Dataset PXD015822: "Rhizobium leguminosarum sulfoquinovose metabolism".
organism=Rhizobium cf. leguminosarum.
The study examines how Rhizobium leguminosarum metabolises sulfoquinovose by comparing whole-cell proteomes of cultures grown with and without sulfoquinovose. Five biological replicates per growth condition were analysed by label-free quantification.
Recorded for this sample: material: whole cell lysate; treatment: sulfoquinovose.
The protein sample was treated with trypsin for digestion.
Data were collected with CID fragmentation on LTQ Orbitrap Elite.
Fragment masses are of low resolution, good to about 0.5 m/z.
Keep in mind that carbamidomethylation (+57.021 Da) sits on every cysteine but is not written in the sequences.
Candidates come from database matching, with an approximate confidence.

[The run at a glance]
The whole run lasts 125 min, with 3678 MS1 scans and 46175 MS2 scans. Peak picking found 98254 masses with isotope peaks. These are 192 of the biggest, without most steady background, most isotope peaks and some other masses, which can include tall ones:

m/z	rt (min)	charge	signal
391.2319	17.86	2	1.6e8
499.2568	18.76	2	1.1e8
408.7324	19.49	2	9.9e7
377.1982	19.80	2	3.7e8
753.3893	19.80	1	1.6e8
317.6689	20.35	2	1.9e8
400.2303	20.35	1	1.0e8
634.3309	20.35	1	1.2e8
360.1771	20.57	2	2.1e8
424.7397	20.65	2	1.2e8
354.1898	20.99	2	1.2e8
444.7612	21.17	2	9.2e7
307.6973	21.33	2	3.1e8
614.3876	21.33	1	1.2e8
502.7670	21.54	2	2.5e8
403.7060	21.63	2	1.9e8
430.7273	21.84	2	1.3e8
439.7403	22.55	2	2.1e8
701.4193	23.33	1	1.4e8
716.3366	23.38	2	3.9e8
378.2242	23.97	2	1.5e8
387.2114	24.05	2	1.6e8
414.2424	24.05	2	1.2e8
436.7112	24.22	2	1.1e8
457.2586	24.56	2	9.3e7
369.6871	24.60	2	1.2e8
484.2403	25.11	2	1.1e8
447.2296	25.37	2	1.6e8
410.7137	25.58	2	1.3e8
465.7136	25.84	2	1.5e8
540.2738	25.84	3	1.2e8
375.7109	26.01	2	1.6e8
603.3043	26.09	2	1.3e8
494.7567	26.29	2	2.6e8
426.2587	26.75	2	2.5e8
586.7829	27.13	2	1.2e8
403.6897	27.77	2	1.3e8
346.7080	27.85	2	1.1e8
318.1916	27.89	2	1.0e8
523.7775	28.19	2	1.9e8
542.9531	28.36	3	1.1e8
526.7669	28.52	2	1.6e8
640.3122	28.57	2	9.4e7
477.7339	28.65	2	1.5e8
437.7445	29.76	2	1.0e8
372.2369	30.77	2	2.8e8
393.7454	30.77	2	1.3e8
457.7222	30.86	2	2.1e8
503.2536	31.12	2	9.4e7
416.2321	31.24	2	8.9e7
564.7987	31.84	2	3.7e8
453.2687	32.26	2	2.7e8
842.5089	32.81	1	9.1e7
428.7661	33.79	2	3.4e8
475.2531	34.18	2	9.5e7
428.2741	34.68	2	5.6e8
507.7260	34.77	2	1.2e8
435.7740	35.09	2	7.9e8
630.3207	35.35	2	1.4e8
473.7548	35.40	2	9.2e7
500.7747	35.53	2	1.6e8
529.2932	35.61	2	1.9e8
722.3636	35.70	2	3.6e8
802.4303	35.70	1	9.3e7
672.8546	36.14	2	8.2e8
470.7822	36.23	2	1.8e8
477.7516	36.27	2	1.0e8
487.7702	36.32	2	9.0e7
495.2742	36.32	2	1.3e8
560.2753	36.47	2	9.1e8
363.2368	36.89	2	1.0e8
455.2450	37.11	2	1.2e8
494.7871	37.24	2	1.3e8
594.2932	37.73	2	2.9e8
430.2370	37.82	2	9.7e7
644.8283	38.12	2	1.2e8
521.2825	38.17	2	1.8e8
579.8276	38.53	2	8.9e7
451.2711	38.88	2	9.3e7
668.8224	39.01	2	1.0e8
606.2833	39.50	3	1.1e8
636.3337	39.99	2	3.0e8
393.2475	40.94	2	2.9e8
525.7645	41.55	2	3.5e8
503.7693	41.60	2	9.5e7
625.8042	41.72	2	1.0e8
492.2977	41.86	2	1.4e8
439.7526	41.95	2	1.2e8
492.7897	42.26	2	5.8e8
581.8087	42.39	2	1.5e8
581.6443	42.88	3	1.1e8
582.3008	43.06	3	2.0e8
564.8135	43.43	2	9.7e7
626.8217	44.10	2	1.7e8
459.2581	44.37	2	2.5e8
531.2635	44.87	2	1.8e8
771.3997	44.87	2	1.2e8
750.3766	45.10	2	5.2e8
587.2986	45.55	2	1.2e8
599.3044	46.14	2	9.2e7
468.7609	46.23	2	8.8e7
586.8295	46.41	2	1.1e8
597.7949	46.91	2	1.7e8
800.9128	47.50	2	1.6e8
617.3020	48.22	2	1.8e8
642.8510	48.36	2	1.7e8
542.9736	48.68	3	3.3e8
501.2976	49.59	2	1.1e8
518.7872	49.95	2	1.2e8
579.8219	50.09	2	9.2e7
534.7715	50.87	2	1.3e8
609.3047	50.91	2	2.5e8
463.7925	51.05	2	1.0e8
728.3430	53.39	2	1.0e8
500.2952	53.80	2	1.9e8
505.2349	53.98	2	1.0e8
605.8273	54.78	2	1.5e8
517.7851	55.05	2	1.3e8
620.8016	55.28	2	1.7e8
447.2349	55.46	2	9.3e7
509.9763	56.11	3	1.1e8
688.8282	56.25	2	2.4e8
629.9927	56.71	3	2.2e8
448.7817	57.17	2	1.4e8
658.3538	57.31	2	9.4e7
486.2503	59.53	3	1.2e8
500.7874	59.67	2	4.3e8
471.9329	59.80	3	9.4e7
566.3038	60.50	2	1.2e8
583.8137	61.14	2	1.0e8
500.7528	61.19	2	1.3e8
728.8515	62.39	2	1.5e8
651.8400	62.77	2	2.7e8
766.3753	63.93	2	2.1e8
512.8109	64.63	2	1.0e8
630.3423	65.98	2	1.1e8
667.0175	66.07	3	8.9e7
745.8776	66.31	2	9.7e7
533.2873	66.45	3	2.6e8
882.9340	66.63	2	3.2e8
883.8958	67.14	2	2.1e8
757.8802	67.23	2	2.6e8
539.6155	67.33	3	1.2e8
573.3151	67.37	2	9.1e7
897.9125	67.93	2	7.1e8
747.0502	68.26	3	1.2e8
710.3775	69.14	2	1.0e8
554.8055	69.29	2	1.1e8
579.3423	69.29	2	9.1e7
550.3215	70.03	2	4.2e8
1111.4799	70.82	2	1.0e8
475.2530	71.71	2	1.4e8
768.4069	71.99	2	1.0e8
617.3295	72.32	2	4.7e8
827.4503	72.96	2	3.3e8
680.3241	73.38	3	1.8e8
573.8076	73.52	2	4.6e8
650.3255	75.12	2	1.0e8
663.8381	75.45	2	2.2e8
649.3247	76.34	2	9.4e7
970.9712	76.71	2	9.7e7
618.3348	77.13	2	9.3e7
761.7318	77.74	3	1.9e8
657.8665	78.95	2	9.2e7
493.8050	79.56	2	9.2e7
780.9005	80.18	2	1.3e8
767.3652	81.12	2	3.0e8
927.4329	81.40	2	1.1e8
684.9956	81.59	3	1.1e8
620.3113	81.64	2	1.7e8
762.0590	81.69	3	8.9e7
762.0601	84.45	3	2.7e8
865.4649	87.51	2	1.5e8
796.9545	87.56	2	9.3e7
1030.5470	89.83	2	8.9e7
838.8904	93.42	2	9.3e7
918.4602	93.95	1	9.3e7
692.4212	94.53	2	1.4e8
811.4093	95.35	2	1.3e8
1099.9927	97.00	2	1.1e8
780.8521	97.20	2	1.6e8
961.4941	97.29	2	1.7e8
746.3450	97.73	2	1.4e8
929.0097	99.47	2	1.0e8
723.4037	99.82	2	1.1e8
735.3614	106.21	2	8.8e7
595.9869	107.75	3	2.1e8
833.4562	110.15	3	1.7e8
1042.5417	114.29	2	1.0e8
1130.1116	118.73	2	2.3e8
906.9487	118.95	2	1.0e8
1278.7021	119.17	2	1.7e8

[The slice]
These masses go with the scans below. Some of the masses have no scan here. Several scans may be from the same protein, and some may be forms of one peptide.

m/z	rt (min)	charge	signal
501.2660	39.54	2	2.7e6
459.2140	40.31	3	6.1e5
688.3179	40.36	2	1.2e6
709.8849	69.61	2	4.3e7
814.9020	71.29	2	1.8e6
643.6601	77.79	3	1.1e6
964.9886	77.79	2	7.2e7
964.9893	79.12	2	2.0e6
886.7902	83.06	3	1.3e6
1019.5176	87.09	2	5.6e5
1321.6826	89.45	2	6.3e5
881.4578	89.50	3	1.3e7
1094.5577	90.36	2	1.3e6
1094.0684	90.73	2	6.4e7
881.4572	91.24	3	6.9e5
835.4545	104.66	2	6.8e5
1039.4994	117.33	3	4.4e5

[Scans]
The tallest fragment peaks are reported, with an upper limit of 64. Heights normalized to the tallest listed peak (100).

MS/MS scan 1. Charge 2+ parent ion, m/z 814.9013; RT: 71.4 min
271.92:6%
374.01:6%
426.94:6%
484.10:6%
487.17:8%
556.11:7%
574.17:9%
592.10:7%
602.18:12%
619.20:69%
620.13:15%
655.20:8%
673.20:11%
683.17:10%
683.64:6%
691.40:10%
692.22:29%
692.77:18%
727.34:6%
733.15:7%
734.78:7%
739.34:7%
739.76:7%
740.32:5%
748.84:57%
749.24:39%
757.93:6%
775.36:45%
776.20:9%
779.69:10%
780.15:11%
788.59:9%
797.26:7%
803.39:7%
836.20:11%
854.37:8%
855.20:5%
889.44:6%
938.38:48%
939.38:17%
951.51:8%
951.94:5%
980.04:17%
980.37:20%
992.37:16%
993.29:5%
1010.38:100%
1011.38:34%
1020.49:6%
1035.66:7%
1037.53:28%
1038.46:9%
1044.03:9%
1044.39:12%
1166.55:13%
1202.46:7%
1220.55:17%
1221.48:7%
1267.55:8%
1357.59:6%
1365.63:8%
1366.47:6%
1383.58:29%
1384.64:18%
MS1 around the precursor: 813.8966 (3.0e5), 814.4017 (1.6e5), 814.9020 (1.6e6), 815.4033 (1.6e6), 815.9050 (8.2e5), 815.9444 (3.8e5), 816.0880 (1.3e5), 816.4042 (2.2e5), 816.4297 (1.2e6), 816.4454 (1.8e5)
Top candidate: ETMTEVYRPLYLN
How sure: 0.99
Competing matches: none close
Protein: UDP-glucose 6-dehydrogenase (B5P46_27795, A0A4Q1TJW3, Rhizobium leguminosarum)
Matched peaks: 574.17 (b5-H2O); 592.10 (b5); 619.20 (y5); 620.13 (y5 M+1); 673.20 (b6-H2O); 692.22 (b11^2+); 748.84 (b12^2+); 775.36 (y6); 776.20 (y6 M+1); 836.20 (b7-H2O); 854.37 (b7); 855.20 (b7 M+1); 938.38 (y7); 939.38 (y7 M+1); 992.37 (b8-H2O); 1010.38 (b8); 1011.38 (b8 M+1); 1020.49 (y8-NH3); 1037.53 (y8); 1038.46 (y8 M+1); 1166.55 (y9); 1202.46 (b10-H2O); 1220.55 (b10); 1221.48 (b10 M+1); 1267.55 (y10); 1365.63 (b11-H2O); 1383.58 (b11); 1384.64 (b11 M+1)

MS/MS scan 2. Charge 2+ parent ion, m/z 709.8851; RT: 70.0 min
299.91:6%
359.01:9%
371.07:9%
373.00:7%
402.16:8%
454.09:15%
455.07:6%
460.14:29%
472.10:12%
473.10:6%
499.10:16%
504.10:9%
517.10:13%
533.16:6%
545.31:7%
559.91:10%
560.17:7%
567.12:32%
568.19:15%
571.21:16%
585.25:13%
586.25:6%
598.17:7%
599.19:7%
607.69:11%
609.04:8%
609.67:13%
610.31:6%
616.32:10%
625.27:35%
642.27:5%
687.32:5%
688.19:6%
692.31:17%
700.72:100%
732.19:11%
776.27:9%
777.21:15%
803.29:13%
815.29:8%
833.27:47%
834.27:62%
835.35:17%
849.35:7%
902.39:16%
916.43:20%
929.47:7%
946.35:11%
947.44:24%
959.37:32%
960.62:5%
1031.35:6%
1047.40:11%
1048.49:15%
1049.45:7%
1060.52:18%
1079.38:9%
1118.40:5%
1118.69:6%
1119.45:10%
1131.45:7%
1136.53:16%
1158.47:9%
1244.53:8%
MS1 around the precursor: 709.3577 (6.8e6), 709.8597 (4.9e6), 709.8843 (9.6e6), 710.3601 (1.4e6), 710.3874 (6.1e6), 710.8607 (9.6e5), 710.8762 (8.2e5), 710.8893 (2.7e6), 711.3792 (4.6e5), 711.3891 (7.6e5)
Top candidate: SADVVIFAVGTPSR
How sure: 0.50
Competing matches: SADVVFIAVGTPSR (0.25)
Two adjacent residues could be the other way round.
Matched peaks (first sequence): 359.01 (y3); 373.00 (b4); 454.09 (b5-H2O); 460.14 (y4); 472.10 (b5); 499.10 (y5-H2O); 517.10 (y5); 567.12 (b6-H2O); 568.19 (b6-H2O M+1); 585.25 (b6); 586.25 (b6 M+1); 598.17 (y6-H2O); 616.32 (y6); 687.32 (y7); 700.72 (precursor-H2O^2+); 732.19 (b7); 803.29 (b8); 834.27 (y8); 835.35 (y8 M+1); 902.39 (b9); 929.47 (y9-H2O); 947.44 (y9); 959.37 (b10); 1060.52 (b11); 1244.53 (b13)

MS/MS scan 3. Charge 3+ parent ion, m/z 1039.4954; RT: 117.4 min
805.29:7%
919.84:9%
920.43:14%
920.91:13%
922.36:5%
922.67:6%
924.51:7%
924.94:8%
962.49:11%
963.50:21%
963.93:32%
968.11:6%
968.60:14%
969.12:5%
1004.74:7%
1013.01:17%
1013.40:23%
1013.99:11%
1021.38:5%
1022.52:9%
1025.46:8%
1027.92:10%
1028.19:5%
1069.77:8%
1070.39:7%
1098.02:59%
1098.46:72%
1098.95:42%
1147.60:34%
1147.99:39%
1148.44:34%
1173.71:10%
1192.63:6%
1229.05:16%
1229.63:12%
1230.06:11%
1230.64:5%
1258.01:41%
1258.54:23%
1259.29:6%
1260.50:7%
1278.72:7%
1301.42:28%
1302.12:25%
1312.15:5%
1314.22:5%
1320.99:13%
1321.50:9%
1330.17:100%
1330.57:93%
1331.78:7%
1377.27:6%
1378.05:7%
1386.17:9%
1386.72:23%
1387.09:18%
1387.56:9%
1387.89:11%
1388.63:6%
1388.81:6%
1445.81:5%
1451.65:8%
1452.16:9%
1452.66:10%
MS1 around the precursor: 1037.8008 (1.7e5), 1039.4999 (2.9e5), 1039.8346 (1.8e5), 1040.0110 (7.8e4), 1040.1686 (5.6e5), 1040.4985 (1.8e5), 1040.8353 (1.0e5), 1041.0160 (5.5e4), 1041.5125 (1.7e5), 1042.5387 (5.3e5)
Top candidate: ITMIGSGYVGLVSGVCFADFGHDVICVDK
How sure: 0.90
Competing matches: none close
Protein: UDP-glucose 6-dehydrogenase (B5P46_27795, A0A4Q1TJW3, Rhizobium leguminosarum)
Matched peaks: 805.29 (b8-H2O); 919.84 (y16^2+); 922.36 (b9); 963.50 (y17^2+); 1013.40 (y18^2+); 1025.46 (y9-NH3); 1069.77 (y19^2+); 1098.46 (y20^2+); 1147.99 (y21^2+); 1173.71 (b12-H2O); 1192.63 (b23^2+); 1229.05 (y22^2+); 1258.01 (y23^2+); 1278.72 (b13); 1301.42 (y24^2+); 1386.17 (y26^2+); 1452.16 (y27^2+)

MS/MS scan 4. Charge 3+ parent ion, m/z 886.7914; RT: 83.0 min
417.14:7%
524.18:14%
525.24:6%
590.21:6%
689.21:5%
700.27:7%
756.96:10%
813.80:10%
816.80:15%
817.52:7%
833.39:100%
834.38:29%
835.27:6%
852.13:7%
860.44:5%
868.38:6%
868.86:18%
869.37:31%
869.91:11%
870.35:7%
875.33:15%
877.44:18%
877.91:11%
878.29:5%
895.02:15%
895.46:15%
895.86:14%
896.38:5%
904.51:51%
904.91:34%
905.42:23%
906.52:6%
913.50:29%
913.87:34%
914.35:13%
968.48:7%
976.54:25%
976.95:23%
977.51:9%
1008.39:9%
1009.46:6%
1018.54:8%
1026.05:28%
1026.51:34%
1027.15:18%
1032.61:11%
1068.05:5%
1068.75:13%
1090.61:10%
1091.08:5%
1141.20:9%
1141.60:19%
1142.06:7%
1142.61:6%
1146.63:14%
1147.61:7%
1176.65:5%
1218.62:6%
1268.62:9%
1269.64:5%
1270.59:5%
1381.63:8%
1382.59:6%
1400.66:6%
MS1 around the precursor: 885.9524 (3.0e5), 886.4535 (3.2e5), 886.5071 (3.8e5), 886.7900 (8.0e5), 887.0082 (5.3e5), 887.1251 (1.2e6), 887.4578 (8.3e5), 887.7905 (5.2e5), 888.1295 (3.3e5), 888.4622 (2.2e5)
Top candidate: ETM(+15.99)TEVYRPLYLNQAPLVFTTR
How sure: 0.99
Competing matches: none close
Protein: UDP-glucose 6-dehydrogenase (B5P46_27795, A0A4Q1TJW3, Rhizobium leguminosarum)
Matched peaks: 417.14 (y7^2+); 524.18 (y4); 525.24 (y4 M+1); 590.21 (b5-H2O); 689.21 (b6-H2O); 700.27 (b11^2+); 756.96 (b12^2+); 813.80 (b13^2+); 816.80 (y14^2+); 833.39 (y7); 834.38 (y7 M+1); 868.86 (b14-H2O^2+); 877.91 (b14^2+); 895.02 (y15^2+); 904.51 (y8); 913.87 (b15^2+); 976.54 (y16^2+); 1008.39 (b8-H2O); 1018.54 (b17^2+); 1026.05 (y17^2+); 1032.61 (y9); 1068.05 (b18^2+); 1090.61 (y18^2+); 1141.20 (y19^2+); 1146.63 (y10); 1147.61 (y10 M+1); 1218.62 (b10-H2O); 1381.63 (b11-H2O)

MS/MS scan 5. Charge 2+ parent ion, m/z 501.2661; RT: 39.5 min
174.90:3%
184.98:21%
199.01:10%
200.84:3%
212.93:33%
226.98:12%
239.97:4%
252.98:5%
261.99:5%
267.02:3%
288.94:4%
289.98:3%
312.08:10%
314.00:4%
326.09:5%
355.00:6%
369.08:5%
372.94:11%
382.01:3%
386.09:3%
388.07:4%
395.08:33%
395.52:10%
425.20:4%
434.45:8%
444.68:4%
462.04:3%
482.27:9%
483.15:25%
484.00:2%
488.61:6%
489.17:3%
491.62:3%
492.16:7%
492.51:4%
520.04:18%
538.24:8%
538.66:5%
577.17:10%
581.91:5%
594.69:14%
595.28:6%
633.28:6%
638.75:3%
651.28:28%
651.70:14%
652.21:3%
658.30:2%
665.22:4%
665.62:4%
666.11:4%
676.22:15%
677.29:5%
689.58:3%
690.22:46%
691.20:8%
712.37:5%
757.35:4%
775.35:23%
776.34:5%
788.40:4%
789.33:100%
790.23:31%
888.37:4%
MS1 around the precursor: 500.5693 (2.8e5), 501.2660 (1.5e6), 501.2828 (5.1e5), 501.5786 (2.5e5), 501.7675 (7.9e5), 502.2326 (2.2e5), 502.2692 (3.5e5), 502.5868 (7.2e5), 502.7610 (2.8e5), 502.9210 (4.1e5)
Top candidate: IVVGLN(+0.98)DDR
How sure: 0.98
Competing matches: none close
Protein: UDP-glucose 6-dehydrogenase (B5P46_27795, A0A4Q1TJW3, Rhizobium leguminosarum)
Matched peaks: 184.98 (a2); 212.93 (b2); 312.08 (b3); 369.08 (b4); 388.07 (y3-NH3); 395.08 (y7^2+); 482.27 (b5); 520.04 (y4); 633.28 (y5); 690.22 (y6); 691.20 (y6 M+1); 712.37 (b7); 789.33 (y7); 790.23 (y7 M+1); 888.37 (y8)

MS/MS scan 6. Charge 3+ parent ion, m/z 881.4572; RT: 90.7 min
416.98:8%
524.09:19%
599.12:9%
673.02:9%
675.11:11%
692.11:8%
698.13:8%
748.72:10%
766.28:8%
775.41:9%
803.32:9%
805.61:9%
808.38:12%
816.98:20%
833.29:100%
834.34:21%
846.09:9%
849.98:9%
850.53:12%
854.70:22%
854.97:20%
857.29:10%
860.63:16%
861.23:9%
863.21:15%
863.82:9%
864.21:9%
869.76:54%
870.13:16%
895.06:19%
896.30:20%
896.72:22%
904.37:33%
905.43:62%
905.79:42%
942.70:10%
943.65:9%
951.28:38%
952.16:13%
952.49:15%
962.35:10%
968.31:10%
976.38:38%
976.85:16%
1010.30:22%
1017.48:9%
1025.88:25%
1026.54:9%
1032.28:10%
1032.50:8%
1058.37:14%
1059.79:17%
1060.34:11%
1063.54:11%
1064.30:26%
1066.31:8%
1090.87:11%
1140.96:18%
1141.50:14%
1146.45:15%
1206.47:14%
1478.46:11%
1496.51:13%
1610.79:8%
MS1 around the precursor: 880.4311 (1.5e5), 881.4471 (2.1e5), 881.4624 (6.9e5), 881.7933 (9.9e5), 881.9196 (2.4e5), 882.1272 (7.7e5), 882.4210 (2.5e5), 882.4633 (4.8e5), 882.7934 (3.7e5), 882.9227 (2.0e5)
Relative to scan 4, this peptide measures about 16.00 Da lighter. Recurring here: that scan's y8, y9, y10, y14^2+, y15^2+, y16^2+, y17^2+ and y19^2+. Moved by the same mass, divided by the ion's charge: that scan's b11^2+ to 692.11, b12^2+ to 748.72, b13^2+ to 805.61, b14^2+ to 869.76, b15^2+ to 905.43.
Top candidate: ETMTEVYRPLYLNQAPLVFTTR
How sure: 0.99
Competing matches: none close
Protein: UDP-glucose 6-dehydrogenase (B5P46_27795, A0A4Q1TJW3, Rhizobium leguminosarum)
Matched peaks: 524.09 (y4); 692.11 (b11^2+); 748.72 (b12^2+); 805.61 (b13^2+); 816.98 (y14^2+); 833.29 (y7); 834.34 (y7 M+1); 869.76 (b14^2+); 895.06 (y15^2+); 896.30 (b15-H2O^2+); 904.37 (y8); 905.43 (b15^2+); 976.38 (y16^2+); 1010.30 (b8); 1025.88 (y17^2+); 1032.50 (y9); 1059.79 (b18^2+); 1140.96 (y19^2+); 1146.45 (y10); 1206.47 (y20^2+); 1496.51 (b12); 1610.79 (b13)

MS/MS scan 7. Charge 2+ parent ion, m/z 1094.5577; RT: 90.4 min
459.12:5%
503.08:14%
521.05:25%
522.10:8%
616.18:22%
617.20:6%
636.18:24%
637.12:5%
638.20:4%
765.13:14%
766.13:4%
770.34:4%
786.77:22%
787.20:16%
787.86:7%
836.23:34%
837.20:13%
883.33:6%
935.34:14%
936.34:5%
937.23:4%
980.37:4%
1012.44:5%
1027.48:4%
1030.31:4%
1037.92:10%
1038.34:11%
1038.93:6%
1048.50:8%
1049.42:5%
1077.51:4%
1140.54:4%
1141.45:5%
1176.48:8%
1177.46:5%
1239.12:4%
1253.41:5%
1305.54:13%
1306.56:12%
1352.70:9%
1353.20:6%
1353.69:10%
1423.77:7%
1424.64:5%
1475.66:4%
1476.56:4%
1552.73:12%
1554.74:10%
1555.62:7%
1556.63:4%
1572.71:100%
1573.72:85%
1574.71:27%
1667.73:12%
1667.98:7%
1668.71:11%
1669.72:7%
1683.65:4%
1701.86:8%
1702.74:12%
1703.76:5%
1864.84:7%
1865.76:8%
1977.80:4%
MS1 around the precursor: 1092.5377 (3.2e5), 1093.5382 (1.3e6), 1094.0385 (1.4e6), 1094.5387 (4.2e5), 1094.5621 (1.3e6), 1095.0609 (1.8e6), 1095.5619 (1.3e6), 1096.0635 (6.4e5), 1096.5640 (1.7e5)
Top candidate: IPIYEPGLEQLVAEN(+0.98)TSTGR
How sure: 0.95
Competing matches: none close
Protein: UDP-glucose 6-dehydrogenase (B5P46_27795, A0A4Q1TJW3, Rhizobium leguminosarum)
Matched peaks: 459.12 (a4); 503.08 (y5-H2O); 521.05 (y5); 522.10 (y5 M+1); 616.18 (b5); 617.20 (b5 M+1); 636.18 (y6); 637.12 (y6 M+1); 765.13 (y7); 766.13 (y7 M+1); 770.34 (b7); 786.77 (y15^2+); 836.23 (y8); 837.20 (y8 M+1); 883.33 (b8); 935.34 (y9); 936.34 (y9 M+1); 980.37 (y18-H2O^2+); 1012.44 (b9); 1038.34 (y19^2+); 1048.50 (y10); 1049.42 (y10 M+1); 1140.54 (b10); 1176.48 (y11); 1177.46 (y11 M+1); 1305.54 (y12); 1306.56 (y12 M+1); 1352.70 (b12); 1423.77 (b13); 1424.64 (b13 M+1); 1475.66 (y14); 1476.56 (y14 M+1); 1552.73 (b14); 1554.74 (y15-H2O); 1572.71 (y15); 1573.72 (y15 M+1); 1667.73 (b15); 1683.65 (y16-H2O); 1701.86 (y16); 1864.84 (y17); 1865.76 (y17 M+1); 1977.80 (y18)

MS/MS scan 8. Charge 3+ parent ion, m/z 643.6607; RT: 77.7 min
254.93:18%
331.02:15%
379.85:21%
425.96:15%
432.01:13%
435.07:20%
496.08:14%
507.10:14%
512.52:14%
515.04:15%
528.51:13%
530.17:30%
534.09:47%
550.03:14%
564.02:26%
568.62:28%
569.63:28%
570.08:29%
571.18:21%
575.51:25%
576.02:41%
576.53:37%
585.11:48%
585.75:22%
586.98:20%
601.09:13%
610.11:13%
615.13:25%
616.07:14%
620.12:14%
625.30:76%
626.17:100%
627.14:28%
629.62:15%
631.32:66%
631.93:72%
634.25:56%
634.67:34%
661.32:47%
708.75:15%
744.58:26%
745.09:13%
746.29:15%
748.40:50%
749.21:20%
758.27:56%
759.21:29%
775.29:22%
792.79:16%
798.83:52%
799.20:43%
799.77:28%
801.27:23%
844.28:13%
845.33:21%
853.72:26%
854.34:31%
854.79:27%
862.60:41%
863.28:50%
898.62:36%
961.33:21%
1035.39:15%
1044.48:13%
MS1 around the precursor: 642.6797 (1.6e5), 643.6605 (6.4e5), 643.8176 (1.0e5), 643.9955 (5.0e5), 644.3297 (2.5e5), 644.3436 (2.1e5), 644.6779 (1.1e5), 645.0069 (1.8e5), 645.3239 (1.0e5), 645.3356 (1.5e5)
Top candidate: ETNPAADVAVVSNPEFLR
How sure: 0.99
Competing matches: none close
Protein: UDP-glucose 6-dehydrogenase (B5P46_27795, A0A4Q1TJW3, Rhizobium leguminosarum)
Matched peaks: 432.01 (y7^2+); 626.17 (b13-H2O^2+); 661.32 (y5); 744.58 (y14^2+); 862.60 (y7)

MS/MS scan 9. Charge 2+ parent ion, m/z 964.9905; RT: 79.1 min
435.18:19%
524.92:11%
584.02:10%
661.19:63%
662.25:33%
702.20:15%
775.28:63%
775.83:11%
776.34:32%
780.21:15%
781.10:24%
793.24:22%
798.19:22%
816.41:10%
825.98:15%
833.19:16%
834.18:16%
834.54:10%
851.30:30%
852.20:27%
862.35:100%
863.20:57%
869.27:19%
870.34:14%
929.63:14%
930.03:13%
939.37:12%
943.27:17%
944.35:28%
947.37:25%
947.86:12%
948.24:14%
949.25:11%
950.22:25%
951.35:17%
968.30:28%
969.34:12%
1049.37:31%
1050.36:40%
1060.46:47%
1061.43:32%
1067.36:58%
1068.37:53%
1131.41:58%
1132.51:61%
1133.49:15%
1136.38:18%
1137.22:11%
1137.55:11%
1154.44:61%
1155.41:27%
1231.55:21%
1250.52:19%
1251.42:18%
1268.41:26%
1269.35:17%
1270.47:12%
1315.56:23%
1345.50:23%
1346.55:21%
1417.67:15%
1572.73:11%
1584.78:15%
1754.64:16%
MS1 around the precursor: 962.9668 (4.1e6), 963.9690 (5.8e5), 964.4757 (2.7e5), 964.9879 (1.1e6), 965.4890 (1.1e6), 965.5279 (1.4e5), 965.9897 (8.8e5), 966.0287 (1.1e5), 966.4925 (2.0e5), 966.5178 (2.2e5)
Top candidate: ETNPAADVAVVSNPEFLR
How sure: 0.99
Competing matches: none close
Protein: UDP-glucose 6-dehydrogenase (B5P46_27795, A0A4Q1TJW3, Rhizobium leguminosarum)
Matched peaks: 435.18 (y3); 584.02 (b6); 661.19 (y5); 662.25 (y5 M+1); 775.28 (y6); 780.21 (b8-H2O); 781.10 (b8-NH3); 793.24 (y15^2+); 798.19 (b8); 851.30 (b9-H2O); 862.35 (y7); 863.20 (y7 M+1); 869.27 (b9); 870.34 (b9 M+1); 943.27 (y8-H2O); 944.35 (y8-NH3); 950.22 (b10-H2O); 951.35 (b10-H2O M+1); 968.30 (b10); 969.34 (b10 M+1); 1049.37 (b11-H2O); 1050.36 (b11-NH3); 1060.46 (y9); 1061.43 (y9 M+1); 1067.36 (b11); 1131.41 (y10); 1136.38 (b12-H2O); 1137.22 (b12-H2O M+1); 1154.44 (b12); 1155.41 (b12 M+1); 1250.52 (b13-H2O); 1268.41 (b13); 1269.35 (b13 M+1); 1345.50 (y12); 1346.55 (y12 M+1); 1584.78 (y15); 1754.64 (b17)

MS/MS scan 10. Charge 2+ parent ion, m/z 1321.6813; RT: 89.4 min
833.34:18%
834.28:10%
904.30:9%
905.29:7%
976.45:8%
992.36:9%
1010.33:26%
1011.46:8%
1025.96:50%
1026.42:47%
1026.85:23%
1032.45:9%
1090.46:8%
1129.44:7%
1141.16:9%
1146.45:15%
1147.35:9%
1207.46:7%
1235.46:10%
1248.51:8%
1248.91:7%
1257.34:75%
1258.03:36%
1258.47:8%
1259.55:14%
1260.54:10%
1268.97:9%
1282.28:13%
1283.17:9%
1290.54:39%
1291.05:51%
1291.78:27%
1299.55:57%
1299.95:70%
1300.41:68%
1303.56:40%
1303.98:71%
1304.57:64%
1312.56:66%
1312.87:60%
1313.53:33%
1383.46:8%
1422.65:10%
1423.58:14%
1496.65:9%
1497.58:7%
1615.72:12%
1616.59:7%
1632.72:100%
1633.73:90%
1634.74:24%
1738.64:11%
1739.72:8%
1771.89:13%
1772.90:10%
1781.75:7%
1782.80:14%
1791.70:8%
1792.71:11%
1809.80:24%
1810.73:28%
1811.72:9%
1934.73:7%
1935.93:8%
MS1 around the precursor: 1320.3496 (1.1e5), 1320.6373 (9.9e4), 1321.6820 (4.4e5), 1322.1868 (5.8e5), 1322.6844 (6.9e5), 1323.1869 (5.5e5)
Same neutral mass as scan 6, at another charge. The peaks in common include that scan's b12, y7, y8, y9, y10, y16^2+, y17^2+ and y19^2+.
Top candidate: ETMTEVYRPLYLNQAPLVFTTR
How sure: 0.99
Competing matches: none close
Protein: UDP-glucose 6-dehydrogenase (B5P46_27795, A0A4Q1TJW3, Rhizobium leguminosarum)
Matched peaks: 833.34 (y7); 834.28 (y7 M+1); 904.30 (y8); 905.29 (y8 M+1); 976.45 (y16^2+); 992.36 (b8-H2O); 1010.33 (b8); 1011.46 (b8 M+1); 1025.96 (y17^2+); 1032.45 (y9); 1129.44 (y10-NH3); 1141.16 (y19^2+); 1146.45 (y10); 1147.35 (y10 M+1); 1257.34 (y21^2+); 1259.55 (y11); 1260.54 (y11 M+1); 1312.56 (precursor-H2O^2+); 1383.46 (b11); 1422.65 (y12); 1496.65 (b12); 1497.58 (b12 M+1); 1615.72 (y14-NH3); 1616.59 (y14-NH3 M+1); 1632.72 (y14); 1633.73 (y14 M+1); 1738.64 (b14); 1739.72 (b14 M+1); 1771.89 (y15-NH3); 1772.90 (y15-NH3 M+1); 1781.75 (a15); 1791.70 (b15-H2O); 1792.71 (b15-NH3); 1809.80 (b15); 1810.73 (b15 M+1)

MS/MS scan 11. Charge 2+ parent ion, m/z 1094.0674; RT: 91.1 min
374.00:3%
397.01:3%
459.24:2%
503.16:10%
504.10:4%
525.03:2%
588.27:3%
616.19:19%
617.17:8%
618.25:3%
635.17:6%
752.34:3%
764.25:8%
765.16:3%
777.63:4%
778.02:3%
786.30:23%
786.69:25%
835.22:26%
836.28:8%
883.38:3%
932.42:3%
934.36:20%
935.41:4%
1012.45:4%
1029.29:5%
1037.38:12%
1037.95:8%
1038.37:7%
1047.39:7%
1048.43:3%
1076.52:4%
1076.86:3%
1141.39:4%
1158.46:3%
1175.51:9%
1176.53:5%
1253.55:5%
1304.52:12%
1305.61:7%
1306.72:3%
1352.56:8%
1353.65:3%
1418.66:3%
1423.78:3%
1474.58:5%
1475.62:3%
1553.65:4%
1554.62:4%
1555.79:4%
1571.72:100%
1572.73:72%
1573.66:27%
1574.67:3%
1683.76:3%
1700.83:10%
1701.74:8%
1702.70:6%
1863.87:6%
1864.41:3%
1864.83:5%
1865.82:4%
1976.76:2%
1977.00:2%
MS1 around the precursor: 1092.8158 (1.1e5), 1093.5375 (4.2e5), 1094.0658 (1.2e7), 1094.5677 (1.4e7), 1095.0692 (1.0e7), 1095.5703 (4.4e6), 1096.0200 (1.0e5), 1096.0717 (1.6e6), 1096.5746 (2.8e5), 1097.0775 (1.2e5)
Relative to scan 7, this peptide measures about 0.98 Da lighter. Shared peaks include scan 7's b5, b8, b9, b12, b13 and y15^2+.
Top candidate: IPIYEPGLEQLVAENTSTGR
How sure: 0.99
Competing matches: none close
Protein: UDP-glucose 6-dehydrogenase (B5P46_27795, A0A4Q1TJW3, Rhizobium leguminosarum)
Matched peaks: 459.24 (a4); 503.16 (y5-H2O); 616.19 (b5); 635.17 (y6); 752.34 (b7-H2O); 764.25 (y7); 765.16 (y7 M+1); 786.69 (y15^2+); 835.22 (y8); 836.28 (y8 M+1); 883.38 (b8); 932.42 (y17^2+); 934.36 (y9); 935.41 (y9 M+1); 1012.45 (b9); 1037.38 (y19^2+); 1047.39 (y10); 1048.43 (y10 M+1); 1158.46 (y11-NH3); 1175.51 (y11); 1176.53 (y11 M+1); 1253.55 (b11); 1304.52 (y12); 1305.61 (y12 M+1); 1352.56 (b12); 1353.65 (b12 M+1); 1423.78 (b13); 1474.58 (y14); 1475.62 (y14 M+1); 1553.65 (y15-H2O); 1554.62 (y15-NH3); 1555.79 (y15-NH3 M+1); 1571.72 (y15); 1572.73 (y15 M+1); 1683.76 (y16-NH3); 1700.83 (y16); 1701.74 (y16 M+1); 1863.87 (y17); 1977.00 (y18)

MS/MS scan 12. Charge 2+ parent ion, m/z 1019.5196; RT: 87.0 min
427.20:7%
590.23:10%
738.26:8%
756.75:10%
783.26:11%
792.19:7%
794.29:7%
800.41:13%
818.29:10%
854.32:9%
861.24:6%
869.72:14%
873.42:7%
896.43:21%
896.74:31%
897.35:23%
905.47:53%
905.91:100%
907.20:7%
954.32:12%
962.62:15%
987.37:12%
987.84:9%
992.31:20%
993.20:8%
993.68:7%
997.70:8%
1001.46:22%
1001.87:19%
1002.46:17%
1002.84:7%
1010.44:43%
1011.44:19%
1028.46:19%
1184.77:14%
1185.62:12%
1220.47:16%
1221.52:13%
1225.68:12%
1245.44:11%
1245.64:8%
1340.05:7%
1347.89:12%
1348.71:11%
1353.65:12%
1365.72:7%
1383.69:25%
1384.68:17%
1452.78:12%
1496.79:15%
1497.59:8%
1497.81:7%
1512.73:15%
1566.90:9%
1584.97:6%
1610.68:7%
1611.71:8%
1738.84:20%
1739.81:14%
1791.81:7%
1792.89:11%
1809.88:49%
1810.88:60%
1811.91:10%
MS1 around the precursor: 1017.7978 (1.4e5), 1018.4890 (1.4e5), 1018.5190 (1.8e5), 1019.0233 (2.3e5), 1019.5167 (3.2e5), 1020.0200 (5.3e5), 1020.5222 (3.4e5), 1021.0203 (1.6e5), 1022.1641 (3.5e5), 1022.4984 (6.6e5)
Against scan 1, this peptide measures about 409.24 Da heavier. The peaks in common include that scan's b7, b10 and b11. Moved by the same mass: that scan's y5 to 1028.46 (y9 here), y6 to 1184.77 (y10 here).
Top candidate: ETMTEVYRPLYLNQAPL
How sure: 0.99
Competing matches: none close
Protein: UDP-glucose 6-dehydrogenase (B5P46_27795, A0A4Q1TJW3, Rhizobium leguminosarum)
Matched peaks: 800.41 (y7-H2O); 818.29 (y7); 854.32 (b7); 905.91 (b15^2+); 1028.46 (y9); 1184.77 (y10); 1185.62 (y10 M+1); 1220.47 (b10); 1221.52 (b10 M+1); 1365.72 (b11-H2O); 1383.69 (b11); 1384.68 (b11 M+1); 1496.79 (b12); 1610.68 (b13); 1611.71 (b13 M+1); 1738.84 (b14); 1739.81 (b14 M+1); 1791.81 (b15-H2O); 1792.89 (b15-NH3); 1809.88 (b15); 1810.88 (b15 M+1)

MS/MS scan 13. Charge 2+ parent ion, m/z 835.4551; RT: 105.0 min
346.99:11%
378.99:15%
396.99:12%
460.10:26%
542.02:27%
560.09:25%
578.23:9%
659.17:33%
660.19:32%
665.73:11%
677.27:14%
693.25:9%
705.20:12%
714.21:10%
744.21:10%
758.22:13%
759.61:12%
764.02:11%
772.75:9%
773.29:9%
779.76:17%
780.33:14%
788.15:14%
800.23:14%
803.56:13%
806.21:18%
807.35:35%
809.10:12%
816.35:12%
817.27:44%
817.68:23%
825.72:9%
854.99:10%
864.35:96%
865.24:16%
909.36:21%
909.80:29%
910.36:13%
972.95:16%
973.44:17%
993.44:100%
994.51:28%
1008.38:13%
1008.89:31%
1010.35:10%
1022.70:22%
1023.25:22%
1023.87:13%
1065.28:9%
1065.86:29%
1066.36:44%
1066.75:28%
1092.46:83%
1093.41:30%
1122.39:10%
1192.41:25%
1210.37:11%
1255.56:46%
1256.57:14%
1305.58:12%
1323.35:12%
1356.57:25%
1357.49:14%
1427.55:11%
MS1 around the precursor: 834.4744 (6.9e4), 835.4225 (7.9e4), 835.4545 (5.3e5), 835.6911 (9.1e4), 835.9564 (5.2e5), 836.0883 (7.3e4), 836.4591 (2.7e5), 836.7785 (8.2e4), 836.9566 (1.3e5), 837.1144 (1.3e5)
Top candidate: EIATYVEGFTVIVTK
How sure: 0.99
Competing matches: none close
Protein: UDP-glucose 6-dehydrogenase (B5P46_27795, A0A4Q1TJW3, Rhizobium leguminosarum)
Matched peaks: 346.99 (y3); 396.99 (b4-H2O); 460.10 (y4); 560.09 (b5-H2O); 578.23 (b5); 659.17 (b6-H2O); 677.27 (b6); 714.21 (y13^2+); 788.15 (b7-H2O); 806.21 (b7); 807.35 (y7); 864.35 (y8); 865.24 (y8 M+1); 993.44 (y9); 994.51 (y9 M+1); 1010.35 (b9); 1092.46 (y10); 1093.41 (y10 M+1); 1192.41 (b11-H2O); 1210.37 (b11); 1255.56 (y11); 1256.57 (y11 M+1); 1305.58 (b12-H2O); 1356.57 (y12); 1357.49 (y12 M+1); 1427.55 (y13)

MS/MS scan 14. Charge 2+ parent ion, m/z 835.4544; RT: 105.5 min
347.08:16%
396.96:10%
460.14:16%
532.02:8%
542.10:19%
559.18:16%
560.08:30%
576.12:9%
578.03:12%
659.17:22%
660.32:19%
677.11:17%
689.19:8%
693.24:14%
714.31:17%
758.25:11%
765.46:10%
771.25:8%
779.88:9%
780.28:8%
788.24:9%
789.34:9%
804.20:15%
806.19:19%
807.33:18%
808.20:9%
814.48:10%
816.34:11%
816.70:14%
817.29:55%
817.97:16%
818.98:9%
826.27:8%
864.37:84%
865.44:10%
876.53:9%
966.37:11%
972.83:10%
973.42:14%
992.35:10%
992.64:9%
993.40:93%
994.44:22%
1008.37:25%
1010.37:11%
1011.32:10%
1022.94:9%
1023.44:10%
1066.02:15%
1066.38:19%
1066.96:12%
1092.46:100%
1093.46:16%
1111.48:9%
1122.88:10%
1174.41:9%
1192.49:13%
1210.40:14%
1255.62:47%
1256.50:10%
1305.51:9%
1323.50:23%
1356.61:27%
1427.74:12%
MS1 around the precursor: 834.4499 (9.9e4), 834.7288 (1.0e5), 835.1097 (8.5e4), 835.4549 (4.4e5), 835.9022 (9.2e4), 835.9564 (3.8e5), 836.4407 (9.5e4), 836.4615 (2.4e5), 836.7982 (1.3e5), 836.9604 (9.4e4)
Same precursor as scan 13. Shared peaks include scan 13's y7, y8, y9, y10, y11, y12, y13 and y13^2+.
Top candidate: EIATYVEGFTVIVTK
How sure: 0.99
Competing matches: none close
Protein: UDP-glucose 6-dehydrogenase (B5P46_27795, A0A4Q1TJW3, Rhizobium leguminosarum)
Matched peaks: 347.08 (y3); 396.96 (b4-H2O); 460.14 (y4); 559.18 (y5); 560.08 (b5-H2O); 578.03 (b5); 659.17 (b6-H2O); 677.11 (b6); 714.31 (y13^2+); 788.24 (b7-H2O); 806.19 (b7); 807.33 (y7); 808.20 (y7 M+1); 826.27 (precursor-H2O^2+); 864.37 (y8); 865.44 (y8 M+1); 992.35 (b9-H2O); 993.40 (y9); 994.44 (y9 M+1); 1010.37 (b9); 1092.46 (y10); 1093.46 (y10 M+1); 1111.48 (b10); 1192.49 (b11-H2O); 1210.40 (b11); 1255.62 (y11); 1256.50 (y11 M+1); 1305.51 (b12-H2O); 1323.50 (b12); 1356.61 (y12); 1427.74 (y13)

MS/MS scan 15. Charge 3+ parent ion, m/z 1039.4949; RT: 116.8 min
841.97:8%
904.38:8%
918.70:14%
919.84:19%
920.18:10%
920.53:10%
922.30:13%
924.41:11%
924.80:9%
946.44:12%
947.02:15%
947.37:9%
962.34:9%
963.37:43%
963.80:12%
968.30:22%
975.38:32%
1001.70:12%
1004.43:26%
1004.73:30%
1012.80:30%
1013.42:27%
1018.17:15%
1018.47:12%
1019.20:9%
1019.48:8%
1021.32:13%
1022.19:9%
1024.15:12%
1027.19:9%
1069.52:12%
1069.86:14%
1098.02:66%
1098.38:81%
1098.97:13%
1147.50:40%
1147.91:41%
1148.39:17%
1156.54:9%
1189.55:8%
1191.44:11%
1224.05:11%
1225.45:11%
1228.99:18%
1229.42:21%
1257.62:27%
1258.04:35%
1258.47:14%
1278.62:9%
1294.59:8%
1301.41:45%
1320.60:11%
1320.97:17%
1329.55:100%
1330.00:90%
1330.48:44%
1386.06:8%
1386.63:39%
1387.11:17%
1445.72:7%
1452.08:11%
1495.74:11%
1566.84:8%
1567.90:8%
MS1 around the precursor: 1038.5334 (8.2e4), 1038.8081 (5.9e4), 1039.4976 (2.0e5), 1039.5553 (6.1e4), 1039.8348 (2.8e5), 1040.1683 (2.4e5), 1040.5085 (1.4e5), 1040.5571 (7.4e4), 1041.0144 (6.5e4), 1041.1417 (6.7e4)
Same precursor as scan 3. The peaks in common include scan 3's y19^2+, y20^2+, y21^2+, y22^2+, y23^2+, y24^2+, y26^2+ and y27^2+.
Top candidate: ITMIGSGYVGLVSGVCFADFGHDVICVDK
How sure: 0.99
Competing matches: none close
Protein: UDP-glucose 6-dehydrogenase (B5P46_27795, A0A4Q1TJW3, Rhizobium leguminosarum)
Matched peaks: 841.97 (y14^2+); 904.38 (b9-H2O); 919.84 (y16^2+); 922.30 (b9); 963.37 (y17^2+); 1013.42 (y18^2+); 1069.86 (y19^2+); 1098.38 (y20^2+); 1147.91 (y21^2+); 1189.55 (y10); 1229.42 (y22^2+); 1258.04 (y23^2+); 1278.62 (b13); 1301.41 (y24^2+); 1329.55 (y25^2+); 1386.63 (y26^2+); 1452.08 (y27^2+); 1566.84 (a16)

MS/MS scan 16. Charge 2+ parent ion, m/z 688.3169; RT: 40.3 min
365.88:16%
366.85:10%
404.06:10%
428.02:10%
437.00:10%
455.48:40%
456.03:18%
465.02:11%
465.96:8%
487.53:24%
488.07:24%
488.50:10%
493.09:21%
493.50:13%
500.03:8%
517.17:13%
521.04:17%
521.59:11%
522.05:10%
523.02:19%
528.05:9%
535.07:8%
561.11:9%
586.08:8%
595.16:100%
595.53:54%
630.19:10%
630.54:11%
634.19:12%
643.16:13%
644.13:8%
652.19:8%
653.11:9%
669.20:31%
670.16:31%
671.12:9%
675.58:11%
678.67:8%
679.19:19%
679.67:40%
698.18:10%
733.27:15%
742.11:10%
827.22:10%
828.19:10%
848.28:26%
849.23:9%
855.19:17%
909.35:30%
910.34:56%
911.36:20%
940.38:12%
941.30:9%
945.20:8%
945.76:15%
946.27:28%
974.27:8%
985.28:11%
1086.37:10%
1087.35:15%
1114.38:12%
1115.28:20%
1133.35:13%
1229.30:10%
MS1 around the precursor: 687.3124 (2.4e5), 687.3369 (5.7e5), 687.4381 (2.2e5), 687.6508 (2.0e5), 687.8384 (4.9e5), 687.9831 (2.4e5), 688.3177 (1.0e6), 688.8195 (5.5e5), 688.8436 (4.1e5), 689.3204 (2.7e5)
Top candidate: ADFGHDVICVDK
How sure: 0.99
Competing matches: none close
Protein: UDP-glucose 6-dehydrogenase (B5P46_27795, A0A4Q1TJW3, Rhizobium leguminosarum)
Matched peaks: 493.09 (y8^2+); 500.03 (a5); 521.04 (y4); 521.59 (y9^2+); 528.05 (b5); 586.08 (y10-H2O^2+); 595.16 (y10^2+); 634.19 (y5); 643.16 (b6); 679.67 (precursor-H2O^2+); 733.27 (y6); 742.11 (b7); 848.28 (y7); 849.23 (y7 M+1); 855.19 (b8); 985.28 (y8); 1114.38 (b10); 1229.30 (b11)

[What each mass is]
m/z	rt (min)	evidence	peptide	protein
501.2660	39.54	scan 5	IVVGLN(+0.98)DDR	UDP-glucose 6-dehydrogenase (A0A4Q1TJW3)
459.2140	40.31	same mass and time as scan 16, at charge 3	ADFGHDVICVDK	UDP-glucose 6-dehydrogenase (A0A4Q1TJW3)
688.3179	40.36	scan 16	ADFGHDVICVDK	UDP-glucose 6-dehydrogenase (A0A4Q1TJW3)
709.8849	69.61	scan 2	SADVVIFAVGTPSR (uncertain)	-
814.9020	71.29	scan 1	ETMTEVYRPLYLN	UDP-glucose 6-dehydrogenase (A0A4Q1TJW3)
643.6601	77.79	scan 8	ETNPAADVAVVSNPEFLR	UDP-glucose 6-dehydrogenase (A0A4Q1TJW3)
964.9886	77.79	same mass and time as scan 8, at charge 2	ETNPAADVAVVSNPEFLR	UDP-glucose 6-dehydrogenase (A0A4Q1TJW3)
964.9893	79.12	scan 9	ETNPAADVAVVSNPEFLR	UDP-glucose 6-dehydrogenase (A0A4Q1TJW3)
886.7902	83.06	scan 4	ETM(+15.99)TEVYRPLYLNQAPLVFTTR	UDP-glucose 6-dehydrogenase (A0A4Q1TJW3)
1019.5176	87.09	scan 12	ETMTEVYRPLYLNQAPL	UDP-glucose 6-dehydrogenase (A0A4Q1TJW3)
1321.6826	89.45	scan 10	ETMTEVYRPLYLNQAPLVFTTR	UDP-glucose 6-dehydrogenase (A0A4Q1TJW3)
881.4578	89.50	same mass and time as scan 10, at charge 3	ETMTEVYRPLYLNQAPLVFTTR	UDP-glucose 6-dehydrogenase (A0A4Q1TJW3)
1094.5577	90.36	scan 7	IPIYEPGLEQLVAEN(+0.98)TSTGR	UDP-glucose 6-dehydrogenase (A0A4Q1TJW3)
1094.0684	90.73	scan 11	IPIYEPGLEQLVAENTSTGR	UDP-glucose 6-dehydrogenase (A0A4Q1TJW3)
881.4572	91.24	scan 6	ETMTEVYRPLYLNQAPLVFTTR	UDP-glucose 6-dehydrogenase (A0A4Q1TJW3)
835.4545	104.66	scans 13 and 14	EIATYVEGFTVIVTK	UDP-glucose 6-dehydrogenase (A0A4Q1TJW3)
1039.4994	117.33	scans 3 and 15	ITMIGSGYVGLVSGVCFADFGHDVICVDK	UDP-glucose 6-dehydrogenase (A0A4Q1TJW3)

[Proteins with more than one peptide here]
- Scans 1, 3, 4, 5, 6, 7, 8, 9, 10, 11, 12, 13, 14, 15 and 16: 9 peptides of UDP-glucose 6-dehydrogenase (B5P46_27795, A0A4Q1TJW3, Rhizobium leguminosarum). These scans cover residues 3-31, 44-63, 106-120, 137-154, 168-176 and 179-200 of its 442 residues.